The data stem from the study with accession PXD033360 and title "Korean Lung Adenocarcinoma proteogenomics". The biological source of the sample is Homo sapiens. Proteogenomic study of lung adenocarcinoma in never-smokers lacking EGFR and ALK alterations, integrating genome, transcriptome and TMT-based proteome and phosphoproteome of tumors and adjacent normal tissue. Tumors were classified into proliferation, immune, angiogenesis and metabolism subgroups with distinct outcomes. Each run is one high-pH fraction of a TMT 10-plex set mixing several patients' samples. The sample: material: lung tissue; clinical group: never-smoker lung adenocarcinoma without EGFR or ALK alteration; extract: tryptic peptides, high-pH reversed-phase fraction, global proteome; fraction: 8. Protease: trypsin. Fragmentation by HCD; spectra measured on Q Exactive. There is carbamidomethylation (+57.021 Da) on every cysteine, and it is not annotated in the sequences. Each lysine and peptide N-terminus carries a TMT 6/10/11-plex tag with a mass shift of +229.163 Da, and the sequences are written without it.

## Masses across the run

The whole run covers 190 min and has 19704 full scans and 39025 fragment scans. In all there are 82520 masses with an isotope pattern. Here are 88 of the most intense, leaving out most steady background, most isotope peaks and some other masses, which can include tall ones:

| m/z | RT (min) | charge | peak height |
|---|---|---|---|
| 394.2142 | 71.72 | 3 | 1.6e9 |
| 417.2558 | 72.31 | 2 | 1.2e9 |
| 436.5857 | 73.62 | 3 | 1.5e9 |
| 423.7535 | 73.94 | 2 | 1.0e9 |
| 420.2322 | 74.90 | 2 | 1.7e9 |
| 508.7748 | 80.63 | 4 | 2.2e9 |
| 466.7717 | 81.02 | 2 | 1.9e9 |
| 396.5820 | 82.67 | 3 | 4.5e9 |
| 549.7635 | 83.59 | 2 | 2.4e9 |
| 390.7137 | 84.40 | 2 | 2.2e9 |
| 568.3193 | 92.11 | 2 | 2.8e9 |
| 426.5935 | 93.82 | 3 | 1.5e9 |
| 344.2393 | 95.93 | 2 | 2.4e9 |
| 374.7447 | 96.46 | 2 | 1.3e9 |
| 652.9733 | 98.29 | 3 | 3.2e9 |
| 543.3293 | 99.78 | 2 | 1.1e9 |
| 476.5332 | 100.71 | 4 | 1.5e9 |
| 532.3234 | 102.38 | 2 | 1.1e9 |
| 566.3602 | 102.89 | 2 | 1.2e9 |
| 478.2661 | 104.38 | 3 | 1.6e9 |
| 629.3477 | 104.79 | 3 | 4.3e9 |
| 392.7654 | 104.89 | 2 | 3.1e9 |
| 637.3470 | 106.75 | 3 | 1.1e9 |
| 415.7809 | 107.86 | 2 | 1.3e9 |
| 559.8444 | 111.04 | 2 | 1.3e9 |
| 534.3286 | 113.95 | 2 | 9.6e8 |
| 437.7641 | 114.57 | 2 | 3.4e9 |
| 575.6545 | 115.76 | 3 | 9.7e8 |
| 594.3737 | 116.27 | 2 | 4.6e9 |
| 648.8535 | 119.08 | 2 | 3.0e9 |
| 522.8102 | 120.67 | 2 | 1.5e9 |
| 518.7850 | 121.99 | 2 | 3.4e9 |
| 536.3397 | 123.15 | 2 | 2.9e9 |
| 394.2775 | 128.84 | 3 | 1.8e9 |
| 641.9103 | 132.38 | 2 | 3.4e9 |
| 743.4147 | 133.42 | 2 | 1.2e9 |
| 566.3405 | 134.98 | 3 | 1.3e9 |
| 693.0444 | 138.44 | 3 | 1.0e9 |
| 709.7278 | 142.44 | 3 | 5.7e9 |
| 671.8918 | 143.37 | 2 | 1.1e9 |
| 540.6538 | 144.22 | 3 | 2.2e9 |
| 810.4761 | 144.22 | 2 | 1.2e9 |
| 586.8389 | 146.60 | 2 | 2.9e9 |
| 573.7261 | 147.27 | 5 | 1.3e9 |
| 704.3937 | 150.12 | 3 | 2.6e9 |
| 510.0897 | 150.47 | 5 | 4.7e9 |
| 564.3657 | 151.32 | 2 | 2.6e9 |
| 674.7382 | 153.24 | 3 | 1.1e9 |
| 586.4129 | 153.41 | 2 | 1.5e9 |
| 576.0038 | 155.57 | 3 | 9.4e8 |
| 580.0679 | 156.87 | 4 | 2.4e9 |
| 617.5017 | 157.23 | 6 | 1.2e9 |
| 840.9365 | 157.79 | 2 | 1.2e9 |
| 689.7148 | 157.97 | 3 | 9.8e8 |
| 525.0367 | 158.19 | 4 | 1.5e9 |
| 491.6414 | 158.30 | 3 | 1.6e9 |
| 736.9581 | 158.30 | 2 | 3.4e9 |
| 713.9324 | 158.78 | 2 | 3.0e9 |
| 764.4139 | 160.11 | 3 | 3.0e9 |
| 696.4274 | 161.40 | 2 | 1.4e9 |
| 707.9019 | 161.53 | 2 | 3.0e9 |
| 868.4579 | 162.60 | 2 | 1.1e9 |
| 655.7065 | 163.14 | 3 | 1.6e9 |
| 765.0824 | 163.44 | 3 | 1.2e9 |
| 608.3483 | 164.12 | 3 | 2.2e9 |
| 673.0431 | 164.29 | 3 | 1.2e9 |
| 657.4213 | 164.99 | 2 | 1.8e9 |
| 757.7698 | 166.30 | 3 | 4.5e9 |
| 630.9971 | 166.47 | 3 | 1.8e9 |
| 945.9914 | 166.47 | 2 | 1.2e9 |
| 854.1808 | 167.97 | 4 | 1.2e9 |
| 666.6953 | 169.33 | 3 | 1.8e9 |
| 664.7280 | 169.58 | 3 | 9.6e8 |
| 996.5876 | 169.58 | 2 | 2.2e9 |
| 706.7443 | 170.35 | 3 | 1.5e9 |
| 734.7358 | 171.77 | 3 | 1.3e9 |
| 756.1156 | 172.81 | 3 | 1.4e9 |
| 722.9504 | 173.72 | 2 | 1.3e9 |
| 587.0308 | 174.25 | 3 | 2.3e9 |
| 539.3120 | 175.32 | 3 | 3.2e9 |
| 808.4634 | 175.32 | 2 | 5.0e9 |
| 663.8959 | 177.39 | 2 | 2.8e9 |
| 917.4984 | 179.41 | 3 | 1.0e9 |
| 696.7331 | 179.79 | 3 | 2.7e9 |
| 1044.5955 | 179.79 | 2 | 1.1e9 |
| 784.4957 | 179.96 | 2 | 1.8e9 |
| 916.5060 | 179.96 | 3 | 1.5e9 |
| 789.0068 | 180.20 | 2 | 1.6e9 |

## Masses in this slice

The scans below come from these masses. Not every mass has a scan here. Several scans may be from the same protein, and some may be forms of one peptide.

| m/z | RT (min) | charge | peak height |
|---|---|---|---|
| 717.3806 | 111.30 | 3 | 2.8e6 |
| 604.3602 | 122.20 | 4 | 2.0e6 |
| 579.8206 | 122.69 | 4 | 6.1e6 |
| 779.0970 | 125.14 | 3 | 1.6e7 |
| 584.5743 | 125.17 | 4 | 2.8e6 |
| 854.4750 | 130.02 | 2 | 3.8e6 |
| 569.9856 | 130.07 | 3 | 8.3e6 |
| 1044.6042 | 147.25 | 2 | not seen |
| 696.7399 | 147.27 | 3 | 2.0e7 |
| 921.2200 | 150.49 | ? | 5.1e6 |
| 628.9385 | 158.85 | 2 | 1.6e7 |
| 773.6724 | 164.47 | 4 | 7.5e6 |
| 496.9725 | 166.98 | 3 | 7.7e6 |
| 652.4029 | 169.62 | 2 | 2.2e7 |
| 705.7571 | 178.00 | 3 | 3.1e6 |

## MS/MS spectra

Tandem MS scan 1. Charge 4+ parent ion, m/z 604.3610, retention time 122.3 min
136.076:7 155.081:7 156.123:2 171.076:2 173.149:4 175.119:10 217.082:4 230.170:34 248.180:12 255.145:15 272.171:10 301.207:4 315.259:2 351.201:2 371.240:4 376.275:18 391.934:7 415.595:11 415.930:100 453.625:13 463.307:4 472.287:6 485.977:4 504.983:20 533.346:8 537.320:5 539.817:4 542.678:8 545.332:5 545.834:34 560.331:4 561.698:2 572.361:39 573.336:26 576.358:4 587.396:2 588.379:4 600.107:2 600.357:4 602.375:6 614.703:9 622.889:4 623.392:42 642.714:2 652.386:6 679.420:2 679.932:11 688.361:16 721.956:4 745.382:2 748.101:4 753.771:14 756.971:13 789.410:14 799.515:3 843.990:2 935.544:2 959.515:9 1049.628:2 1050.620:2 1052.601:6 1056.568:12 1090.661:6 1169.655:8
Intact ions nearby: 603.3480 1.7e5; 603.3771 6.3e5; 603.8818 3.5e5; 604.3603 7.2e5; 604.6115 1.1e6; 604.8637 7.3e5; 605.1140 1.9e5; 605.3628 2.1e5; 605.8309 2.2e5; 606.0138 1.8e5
Interpretation: KGEKDIPGLTDTTVPR (prob. 99%)
Source protein: Small ribosomal subunit protein eS6 (RPS6, P62753)
What each peak is: 175.12 -> y1, 272.17 -> y2, 371.24 -> y3, 472.29 -> y4, 573.34 -> y5, 688.36 -> y6, 789.41 -> y7, 959.52 -> y9, 1056.57 -> y10, 1169.66 -> y11, 623.39 -> b5(2+), 415.93 -> b5(3+), 679.93 -> b6(2+), 453.63 -> b6(3+), 485.98 -> b7(3+), 756.97 -> b8(2+), 504.98 -> b8(3+), 542.68 -> b9(3+), 576.36 -> b10(3+), 614.70 -> b11(3+), 255.15 -> y2-NH3, 600.11 -> precursor-NH3(4+), 155.08 -> internal-PG, 217.08 -> internal-TD, 230.17 -> whole tag, 600.36 -> precursor-NH3(4+) 13C

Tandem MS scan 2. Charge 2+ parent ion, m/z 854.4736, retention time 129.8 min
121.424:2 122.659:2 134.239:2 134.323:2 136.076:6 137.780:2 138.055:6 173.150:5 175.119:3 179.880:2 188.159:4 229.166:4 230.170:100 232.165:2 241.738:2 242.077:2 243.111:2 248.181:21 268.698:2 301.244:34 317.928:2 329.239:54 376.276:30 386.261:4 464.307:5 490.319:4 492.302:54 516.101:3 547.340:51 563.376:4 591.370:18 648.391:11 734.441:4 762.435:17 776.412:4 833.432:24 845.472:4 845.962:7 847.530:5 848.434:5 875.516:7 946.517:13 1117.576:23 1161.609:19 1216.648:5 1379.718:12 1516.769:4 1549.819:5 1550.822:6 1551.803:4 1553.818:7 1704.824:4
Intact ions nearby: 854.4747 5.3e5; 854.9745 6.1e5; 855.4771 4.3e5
Interpretation: VYVGNLGNN[Deamidated]GNK (prob. 99%)
Source protein: Serine/arginine-rich splicing factor 3 (SRSF3, P84103)
What each peak is: 376.28 -> y1, 490.32 -> y2, 547.34 -> y3, 776.41 -> y5, 833.43 -> y6, 946.52 -> y7, 1117.58 -> y9, 1216.65 -> y10, 1379.72 -> y11, 329.24 -> b1, 492.30 -> b2, 591.37 -> b3, 648.39 -> b4, 762.44 -> b5, 875.52 -> b6, 1161.61 -> b9, 301.24 -> a1, 464.31 -> a2, 563.38 -> a3, 734.44 -> a5, 847.53 -> a6, 845.47 -> precursor-H2O(2+), 845.96 -> precursor-NH3(2+), 136.08 -> immonium Y, 230.17 -> whole tag

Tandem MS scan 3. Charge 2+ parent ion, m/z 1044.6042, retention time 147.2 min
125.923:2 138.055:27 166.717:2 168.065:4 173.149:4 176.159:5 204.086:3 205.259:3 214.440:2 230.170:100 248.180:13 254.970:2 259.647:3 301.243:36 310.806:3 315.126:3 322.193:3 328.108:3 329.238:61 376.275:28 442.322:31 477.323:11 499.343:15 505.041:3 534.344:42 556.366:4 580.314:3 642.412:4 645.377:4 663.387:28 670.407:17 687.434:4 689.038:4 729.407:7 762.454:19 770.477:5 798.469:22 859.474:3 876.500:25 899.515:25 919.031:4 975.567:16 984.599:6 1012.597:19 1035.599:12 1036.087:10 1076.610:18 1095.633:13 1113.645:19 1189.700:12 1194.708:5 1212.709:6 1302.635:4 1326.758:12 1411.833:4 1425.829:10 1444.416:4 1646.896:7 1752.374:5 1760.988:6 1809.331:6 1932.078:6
Interpretation: VLGGNQTLTVNVEGTK (prob. 99%)
Source protein: Nucleoporin p54 (NUP54, Q7Z3B4)
What each peak is: 376.28 -> y1, 477.32 -> y2, 534.34 -> y3, 663.39 -> y4, 762.45 -> y5, 876.50 -> y6, 975.57 -> y7, 1076.61 -> y8, 1189.70 -> y9, 1646.90 -> y14, 329.24 -> b1, 442.32 -> b2, 499.34 -> b3, 556.37 -> b4, 670.41 -> b5, 798.47 -> b6, 899.52 -> b7, 1012.60 -> b8, 1113.65 -> b9, 1212.71 -> b10, 1326.76 -> b11, 1425.83 -> b12, 645.38 -> y4-H2O, 859.47 -> y6-NH3, 1095.63 -> b9-H2O, 1194.71 -> b10-H2O, 301.24 -> a1, 642.41 -> a5, 770.48 -> a6, 984.60 -> a8, 1035.60 -> precursor-H2O(2+), 1036.09 -> precursor-NH3(2+), 230.17 -> whole tag

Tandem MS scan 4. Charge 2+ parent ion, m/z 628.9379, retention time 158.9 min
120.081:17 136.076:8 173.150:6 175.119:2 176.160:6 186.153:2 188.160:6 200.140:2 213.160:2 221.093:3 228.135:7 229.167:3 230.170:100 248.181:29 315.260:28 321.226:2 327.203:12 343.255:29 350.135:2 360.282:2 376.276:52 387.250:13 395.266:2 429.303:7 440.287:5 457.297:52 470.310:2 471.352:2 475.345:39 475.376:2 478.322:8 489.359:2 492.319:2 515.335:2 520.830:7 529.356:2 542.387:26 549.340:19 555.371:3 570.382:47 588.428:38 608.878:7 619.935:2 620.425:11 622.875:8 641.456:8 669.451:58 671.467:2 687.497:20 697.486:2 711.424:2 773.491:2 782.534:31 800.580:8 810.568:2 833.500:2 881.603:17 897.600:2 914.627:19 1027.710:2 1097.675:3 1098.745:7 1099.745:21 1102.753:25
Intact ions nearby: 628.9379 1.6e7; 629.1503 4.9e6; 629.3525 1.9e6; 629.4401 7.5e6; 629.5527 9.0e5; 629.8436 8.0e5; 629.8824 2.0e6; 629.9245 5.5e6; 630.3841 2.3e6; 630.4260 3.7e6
Interpretation: LNLVIVK (prob. 99%)
Source protein: Small ribosomal subunit protein eS6 (RPS6, P62753)
What each peak is: 376.28 -> y1, 475.35 -> y2, 588.43 -> y3, 687.50 -> y4, 800.58 -> y5, 914.63 -> y6, 343.26 -> b1, 457.30 -> b2, 570.38 -> b3, 669.45 -> b4, 782.53 -> b5, 881.60 -> b6, 897.60 -> y6-NH3, 315.26 -> a1, 429.30 -> a2, 542.39 -> a3, 641.46 -> a4, 619.94 -> precursor-H2O(2+), 620.43 -> precursor-NH3(2+), 200.14 -> internal-NL-CO, 213.16 -> internal-LV, 228.14 -> internal-NL, 327.20 -> internal-NLV, 440.29 -> internal-NLVI, 230.17 -> whole tag

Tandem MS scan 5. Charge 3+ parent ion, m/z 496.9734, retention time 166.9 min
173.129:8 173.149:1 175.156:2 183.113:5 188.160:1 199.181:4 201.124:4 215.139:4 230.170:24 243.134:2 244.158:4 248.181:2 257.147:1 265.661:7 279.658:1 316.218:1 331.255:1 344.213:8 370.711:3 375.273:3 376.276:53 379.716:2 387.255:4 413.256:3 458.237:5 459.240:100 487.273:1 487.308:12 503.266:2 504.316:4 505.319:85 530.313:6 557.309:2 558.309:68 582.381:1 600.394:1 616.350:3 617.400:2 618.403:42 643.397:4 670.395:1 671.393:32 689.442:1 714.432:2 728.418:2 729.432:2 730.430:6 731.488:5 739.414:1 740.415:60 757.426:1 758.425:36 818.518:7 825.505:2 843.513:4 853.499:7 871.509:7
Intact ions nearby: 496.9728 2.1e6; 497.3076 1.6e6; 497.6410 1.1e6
Interpretation: NDVLSLLEK (prob. 99%)
Source protein: 14-3-3 protein zeta/delta (YWHAZ, P63104)
What each peak is: 376.28 -> y1, 505.32 -> y2, 618.40 -> y3, 731.49 -> y4, 818.52 -> y5, 344.21 -> b1, 459.24 -> b2, 558.31 -> b3, 671.39 -> b4, 758.43 -> b5, 871.51 -> b6, 487.31 -> y2-H2O, 244.16 -> y2-H2O(2+), 600.39 -> y3-H2O, 740.42 -> b5-H2O, 853.50 -> b6-H2O, 316.22 -> a1, 530.31 -> a3, 643.40 -> a4, 730.43 -> a5, 843.51 -> a6, 173.13 -> internal-LS-CO, 183.11 -> internal-LS-H2O, 201.12 -> internal-LS, 215.14 -> internal-LE-CO, 243.13 -> internal-LE, 230.17 -> whole tag

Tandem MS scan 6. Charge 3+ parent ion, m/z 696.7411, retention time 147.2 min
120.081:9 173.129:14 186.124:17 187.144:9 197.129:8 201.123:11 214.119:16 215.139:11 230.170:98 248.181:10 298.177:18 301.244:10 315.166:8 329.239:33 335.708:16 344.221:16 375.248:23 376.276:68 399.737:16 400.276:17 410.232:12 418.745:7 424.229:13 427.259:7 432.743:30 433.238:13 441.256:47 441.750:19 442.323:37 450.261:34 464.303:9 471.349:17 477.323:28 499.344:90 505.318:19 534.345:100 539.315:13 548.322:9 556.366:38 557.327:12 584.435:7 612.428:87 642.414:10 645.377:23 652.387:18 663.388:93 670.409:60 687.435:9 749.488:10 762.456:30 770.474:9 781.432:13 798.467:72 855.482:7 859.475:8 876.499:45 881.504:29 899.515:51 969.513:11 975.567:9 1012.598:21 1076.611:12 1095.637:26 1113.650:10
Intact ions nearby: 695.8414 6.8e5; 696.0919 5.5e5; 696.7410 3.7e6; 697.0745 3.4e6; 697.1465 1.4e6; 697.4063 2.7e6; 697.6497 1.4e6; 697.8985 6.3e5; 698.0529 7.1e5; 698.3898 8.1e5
Same neutral mass as scan 3, at another charge and at about the same time. Shared peaks include scan 3's y1, y2, y3, y4, y5, y6, y7 and y8.
Interpretation: VLGGNQTLTVNVEGTK (prob. 99%)
Source protein: Nucleoporin p54 (NUP54, Q7Z3B4)
What each peak is: 376.28 -> y1, 477.32 -> y2, 534.35 -> y3, 663.39 -> y4, 762.46 -> y5, 876.50 -> y6, 975.57 -> y7, 1076.61 -> y8, 329.24 -> b1, 442.32 -> b2, 499.34 -> b3, 556.37 -> b4, 670.41 -> b5, 798.47 -> b6, 899.52 -> b7, 1012.60 -> b8, 1113.65 -> b9, 645.38 -> y4-H2O, 859.48 -> y6-NH3, 881.50 -> b7-H2O, 1095.64 -> b9-H2O, 301.24 -> a1, 471.35 -> a3, 642.41 -> a5, 770.47 -> a6, 173.13 -> internal-TV-CO, 186.12 -> internal-VN-CO, 187.14 -> internal-TL-CO, 197.13 -> internal-TL-H2O, 201.12 -> internal-TV, 214.12 -> internal-VN, 215.14 -> internal-TL, 315.17 -> internal-TVN, 230.17 -> whole tag

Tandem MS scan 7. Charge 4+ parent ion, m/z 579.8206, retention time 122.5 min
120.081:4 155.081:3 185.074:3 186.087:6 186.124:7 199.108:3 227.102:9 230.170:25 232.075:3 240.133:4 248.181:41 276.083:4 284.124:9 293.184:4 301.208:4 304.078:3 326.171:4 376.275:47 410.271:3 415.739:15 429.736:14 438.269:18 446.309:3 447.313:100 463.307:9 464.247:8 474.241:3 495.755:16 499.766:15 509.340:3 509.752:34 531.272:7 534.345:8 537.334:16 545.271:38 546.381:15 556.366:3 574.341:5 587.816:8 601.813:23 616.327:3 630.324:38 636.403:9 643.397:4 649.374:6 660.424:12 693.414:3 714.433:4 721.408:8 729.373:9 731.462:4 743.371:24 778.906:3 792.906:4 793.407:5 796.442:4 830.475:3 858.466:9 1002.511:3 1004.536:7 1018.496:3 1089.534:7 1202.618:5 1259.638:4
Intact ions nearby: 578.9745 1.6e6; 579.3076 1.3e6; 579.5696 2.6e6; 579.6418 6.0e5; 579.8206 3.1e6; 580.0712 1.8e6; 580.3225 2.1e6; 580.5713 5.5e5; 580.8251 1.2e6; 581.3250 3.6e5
Interpretation: GSVTFHCALGPEVANVAK selected as M+1 (prob. 99%)
Source protein: Polymeric immunoglobulin receptor (PIGR, P01833)
What each peak is: 376.28 -> y1, 447.31 -> y2, 546.38 -> y3, 660.42 -> y4, 731.46 -> y5, 574.34 -> b4, 721.41 -> b5, 858.47 -> b6, 429.74 -> b6(2+), 1018.50 -> b7, 509.75 -> b7(2+), 1089.53 -> b8, 545.27 -> b8(2+), 1202.62 -> b9, 601.81 -> b9(2+), 1259.64 -> b10, 630.32 -> b10(2+), 743.37 -> b12(2+), 792.91 -> b13(2+), 643.40 -> y4-NH3, 714.43 -> y5-NH3, 693.41 -> a5, 830.48 -> a6, 155.08 -> internal-GP, 186.09 -> internal-AN, 199.11 -> internal-PE-CO, 227.10 -> internal-PE, 232.08 -> internal-CA, 284.12 -> internal-GPE, 326.17 -> internal-PEV, 120.08 -> immonium F, 230.17 -> whole tag, 793.41 -> b13(2+) 13C

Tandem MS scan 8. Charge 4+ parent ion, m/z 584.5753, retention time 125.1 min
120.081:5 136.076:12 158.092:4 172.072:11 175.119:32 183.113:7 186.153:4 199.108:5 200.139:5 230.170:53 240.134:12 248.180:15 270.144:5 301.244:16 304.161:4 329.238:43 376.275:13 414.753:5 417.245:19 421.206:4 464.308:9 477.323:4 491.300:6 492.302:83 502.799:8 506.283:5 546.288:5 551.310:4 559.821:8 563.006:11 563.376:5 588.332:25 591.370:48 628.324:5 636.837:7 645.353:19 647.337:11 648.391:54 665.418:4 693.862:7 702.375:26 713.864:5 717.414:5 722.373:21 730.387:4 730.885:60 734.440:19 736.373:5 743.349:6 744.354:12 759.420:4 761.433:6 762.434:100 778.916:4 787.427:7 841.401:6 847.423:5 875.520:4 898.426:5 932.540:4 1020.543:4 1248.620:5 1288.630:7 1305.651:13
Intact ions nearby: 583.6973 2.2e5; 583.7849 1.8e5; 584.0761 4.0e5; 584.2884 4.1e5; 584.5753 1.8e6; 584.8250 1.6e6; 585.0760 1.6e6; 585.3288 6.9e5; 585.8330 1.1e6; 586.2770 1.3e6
Compared with scan 2, the neutral mass is about 627.34 Da heavier. Recurring here: that scan's b1, b2, b3, b4, b5 and b6.
Interpretation: VYVGNLGNNGNKTELER (prob. 99%)
Source protein: Serine/arginine-rich splicing factor 3 (SRSF3, P84103)
What each peak is: 175.12 -> y1, 304.16 -> y2, 417.25 -> y3, 546.29 -> y4, 647.34 -> y5, 502.80 -> y6(2+), 559.82 -> y7(2+), 588.33 -> y8(2+), 645.35 -> y9(2+), 702.38 -> y10(2+), 730.89 -> y11(2+), 787.43 -> y12(2+), 329.24 -> b1, 492.30 -> b2, 591.37 -> b3, 648.39 -> b4, 762.43 -> b5, 875.52 -> b6, 932.54 -> b7, 158.09 -> y1-NH3, 551.31 -> y7-NH3(2+), 636.84 -> y9-NH3(2+), 693.86 -> y10-NH3(2+), 722.37 -> y11-NH3(2+), 778.92 -> y12-NH3(2+), 301.24 -> a1, 464.31 -> a2, 563.38 -> a3, 734.44 -> a5, 172.07 -> internal-GN, 136.08 -> immonium Y, 230.17 -> whole tag

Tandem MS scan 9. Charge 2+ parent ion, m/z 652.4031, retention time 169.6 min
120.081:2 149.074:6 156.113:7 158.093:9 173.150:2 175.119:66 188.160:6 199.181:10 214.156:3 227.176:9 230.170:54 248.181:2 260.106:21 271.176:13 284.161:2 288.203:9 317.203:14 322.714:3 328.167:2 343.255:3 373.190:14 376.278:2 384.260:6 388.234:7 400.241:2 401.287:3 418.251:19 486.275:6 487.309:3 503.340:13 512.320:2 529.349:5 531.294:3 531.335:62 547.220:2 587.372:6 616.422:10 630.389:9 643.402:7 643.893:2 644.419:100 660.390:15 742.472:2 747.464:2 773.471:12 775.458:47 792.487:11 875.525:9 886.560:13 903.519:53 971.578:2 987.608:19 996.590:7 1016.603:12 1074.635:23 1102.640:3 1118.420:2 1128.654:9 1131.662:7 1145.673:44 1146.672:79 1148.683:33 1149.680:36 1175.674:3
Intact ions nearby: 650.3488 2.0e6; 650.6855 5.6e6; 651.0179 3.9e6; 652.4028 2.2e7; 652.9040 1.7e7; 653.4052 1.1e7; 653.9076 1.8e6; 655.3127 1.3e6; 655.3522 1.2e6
Interpretation: STLIMQLLR (prob. 99%)
Source protein: 14-3-3 protein zeta/delta (YWHAZ, P63104) (or a close relative)
What each peak is: 175.12 -> y1, 288.20 -> y2, 401.29 -> y3, 529.35 -> y4, 660.39 -> y5, 773.47 -> y6, 886.56 -> y7, 987.61 -> y8, 317.20 -> b1, 418.25 -> b2, 531.34 -> b3, 644.42 -> b4, 775.46 -> b5, 903.52 -> b6, 1016.60 -> b7, 158.09 -> y1-NH3, 271.18 -> y2-NH3, 384.26 -> y3-NH3, 512.32 -> y4-NH3, 400.24 -> b2-H2O, 503.34 -> a3, 616.42 -> a4, 747.46 -> a5, 875.53 -> a6, 643.40 -> precursor-H2O(2+), 643.89 -> precursor-NH3(2+), 199.18 -> internal-LI-CO, 227.18 -> internal-LI, 260.11 -> internal-MQ, 373.19 -> internal-IMQ, 486.28 -> internal-LIMQ, 230.17 -> whole tag

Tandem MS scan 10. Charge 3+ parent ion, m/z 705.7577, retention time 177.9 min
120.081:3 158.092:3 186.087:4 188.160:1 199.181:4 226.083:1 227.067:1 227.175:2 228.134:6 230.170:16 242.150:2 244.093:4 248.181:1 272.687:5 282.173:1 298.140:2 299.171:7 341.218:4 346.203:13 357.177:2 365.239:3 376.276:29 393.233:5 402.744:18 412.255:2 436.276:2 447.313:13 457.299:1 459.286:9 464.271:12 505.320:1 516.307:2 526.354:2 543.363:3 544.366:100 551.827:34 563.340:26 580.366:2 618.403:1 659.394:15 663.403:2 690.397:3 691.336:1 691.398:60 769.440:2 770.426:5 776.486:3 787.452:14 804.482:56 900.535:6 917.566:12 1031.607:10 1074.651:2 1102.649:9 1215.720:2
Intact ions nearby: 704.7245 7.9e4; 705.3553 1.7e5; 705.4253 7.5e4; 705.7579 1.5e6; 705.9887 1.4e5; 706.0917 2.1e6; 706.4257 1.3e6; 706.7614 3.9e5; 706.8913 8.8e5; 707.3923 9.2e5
Interpretation: YAVQLINALIQDPAK (prob. 99%)
Source protein: Ankyrin repeat and KH domain-containing protein 1 (ANKHD1, Q8IWZ3)
What each peak is: 376.28 -> y1, 447.31 -> y2, 544.37 -> y3, 272.69 -> y3(2+), 659.39 -> y4, 787.45 -> y5, 900.54 -> y6, 393.23 -> b1, 464.27 -> b2, 563.34 -> b3, 691.40 -> b4, 804.48 -> b5, 917.57 -> b6, 1031.61 -> b7, 1102.65 -> b8, 1215.72 -> b9, 526.35 -> y3-H2O, 769.44 -> y5-H2O, 770.43 -> y5-NH3, 365.24 -> a1, 436.28 -> a2, 663.40 -> a4, 776.49 -> a5, 1074.65 -> a8, 158.09 -> internal-NA-CO, 186.09 -> internal-NA, 199.18 -> internal-LI-CO, 227.18 -> internal-LI, 228.13 -> internal-VQ, 242.15 -> internal-QL, 244.09 -> internal-QD, 299.17 -> internal-AVQ, 341.22 -> internal-VQL, 357.18 -> internal-IQD, 412.26 -> internal-AVQL, 230.17 -> whole tag

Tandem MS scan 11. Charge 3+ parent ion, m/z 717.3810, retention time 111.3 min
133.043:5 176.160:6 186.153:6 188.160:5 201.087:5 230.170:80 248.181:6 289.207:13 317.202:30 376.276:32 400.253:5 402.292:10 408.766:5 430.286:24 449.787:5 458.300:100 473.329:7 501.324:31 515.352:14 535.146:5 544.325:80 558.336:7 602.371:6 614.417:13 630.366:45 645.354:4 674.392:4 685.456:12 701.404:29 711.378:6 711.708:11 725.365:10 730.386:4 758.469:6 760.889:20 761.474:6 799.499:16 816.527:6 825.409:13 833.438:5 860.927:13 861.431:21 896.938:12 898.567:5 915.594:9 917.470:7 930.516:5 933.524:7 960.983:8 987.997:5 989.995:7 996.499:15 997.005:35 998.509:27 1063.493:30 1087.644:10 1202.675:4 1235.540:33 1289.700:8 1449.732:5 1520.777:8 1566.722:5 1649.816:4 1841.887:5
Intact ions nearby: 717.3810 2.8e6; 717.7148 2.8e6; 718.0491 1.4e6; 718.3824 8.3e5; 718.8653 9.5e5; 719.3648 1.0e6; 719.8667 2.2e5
Interpretation: SLAEACSDGDVNAVRK (prob. 99%)
Source protein: Ankyrin repeat and KH domain-containing protein 1 (ANKHD1, Q8IWZ3)
What each peak is: 376.28 -> y1, 816.53 -> y5, 408.77 -> y5(2+), 915.59 -> y6, 458.30 -> y6(2+), 1087.64 -> y8, 544.33 -> y8(2+), 1202.68 -> y9, 1289.70 -> y10, 645.35 -> y10(2+), 1449.73 -> y11, 725.37 -> y11(2+), 1520.78 -> y12, 760.89 -> y12(2+), 1649.82 -> y13, 825.41 -> y13(2+), 860.93 -> y14(2+), 917.47 -> y15(2+), 317.20 -> b1, 430.29 -> b2, 501.32 -> b3, 630.37 -> b4, 701.40 -> b5, 861.43 -> b6, 1063.49 -> b8, 1235.54 -> b10, 515.35 -> y2-NH3, 614.42 -> y3-NH3, 685.46 -> y4-NH3, 799.50 -> y5-NH3, 400.25 -> y5-NH3(2+), 898.57 -> y6-NH3, 449.79 -> y6-NH3(2+), 289.21 -> a1, 402.29 -> a2, 473.33 -> a3, 602.37 -> a4, 833.44 -> a6, 711.38 -> precursor-H2O(3+), 711.71 -> precursor-NH3(3+), 201.09 -> internal-AE, 133.04 -> immonium C(cam), 230.17 -> whole tag

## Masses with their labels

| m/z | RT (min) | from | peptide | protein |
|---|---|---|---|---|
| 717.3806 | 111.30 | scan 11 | SLAEACSDGDVNAVRK | ANKHD1 |
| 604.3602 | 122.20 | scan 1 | KGEKDIPGLTDTTVPR | RPS6 |
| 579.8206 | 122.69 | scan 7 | GSVTFHCALGPEVANVAK selected as M+1 | PIGR |
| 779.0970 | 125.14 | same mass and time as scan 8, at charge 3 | VYVGNLGNNGNKTELER | SRSF3 |
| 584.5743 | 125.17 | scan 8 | VYVGNLGNNGNKTELER | SRSF3 |
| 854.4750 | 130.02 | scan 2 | VYVGNLGNN[Deamidated]GNK | SRSF3 |
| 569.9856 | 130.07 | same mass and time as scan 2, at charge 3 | VYVGNLGNN[Deamidated]GNK | SRSF3 |
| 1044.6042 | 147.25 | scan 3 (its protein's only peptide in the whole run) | VLGGNQTLTVNVEGTK | NUP54 (rests on one peptide) |
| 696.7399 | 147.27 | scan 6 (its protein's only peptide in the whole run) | VLGGNQTLTVNVEGTK | NUP54 (rests on one peptide) |
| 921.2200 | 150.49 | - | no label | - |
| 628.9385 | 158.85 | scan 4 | LNLVIVK | RPS6 |
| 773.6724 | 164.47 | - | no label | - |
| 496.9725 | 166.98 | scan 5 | NDVLSLLEK | YWHAZ |
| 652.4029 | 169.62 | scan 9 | STLIMQLLR | YWHAZ (or a close relative) |
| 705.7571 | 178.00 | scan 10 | YAVQLINALIQDPAK | ANKHD1 |

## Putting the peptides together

- Scans 1 and 4: 2 peptides of Small ribosomal subunit protein eS6 (RPS6, P62753). These scans cover residues 109-131 of its 249 residues.
- Scans 2 and 8: 2 peptides of Serine/arginine-rich splicing factor 3 (SRSF3, P84103). These scans cover residues 12-28 of its 164 residues.
- Scans 5 and 9: 2 peptides of 14-3-3 protein zeta/delta (YWHAZ, P63104). These scans cover residues 95-103 and 214-222 of its 245 residues. 1 of the peptides could also come from a close relative.
- Scans 10 and 11: 2 peptides of Ankyrin repeat and KH domain-containing protein 1 (ANKHD1, Q8IWZ3). These scans cover residues 208-223 and 1754-1768 of its 2542 residues.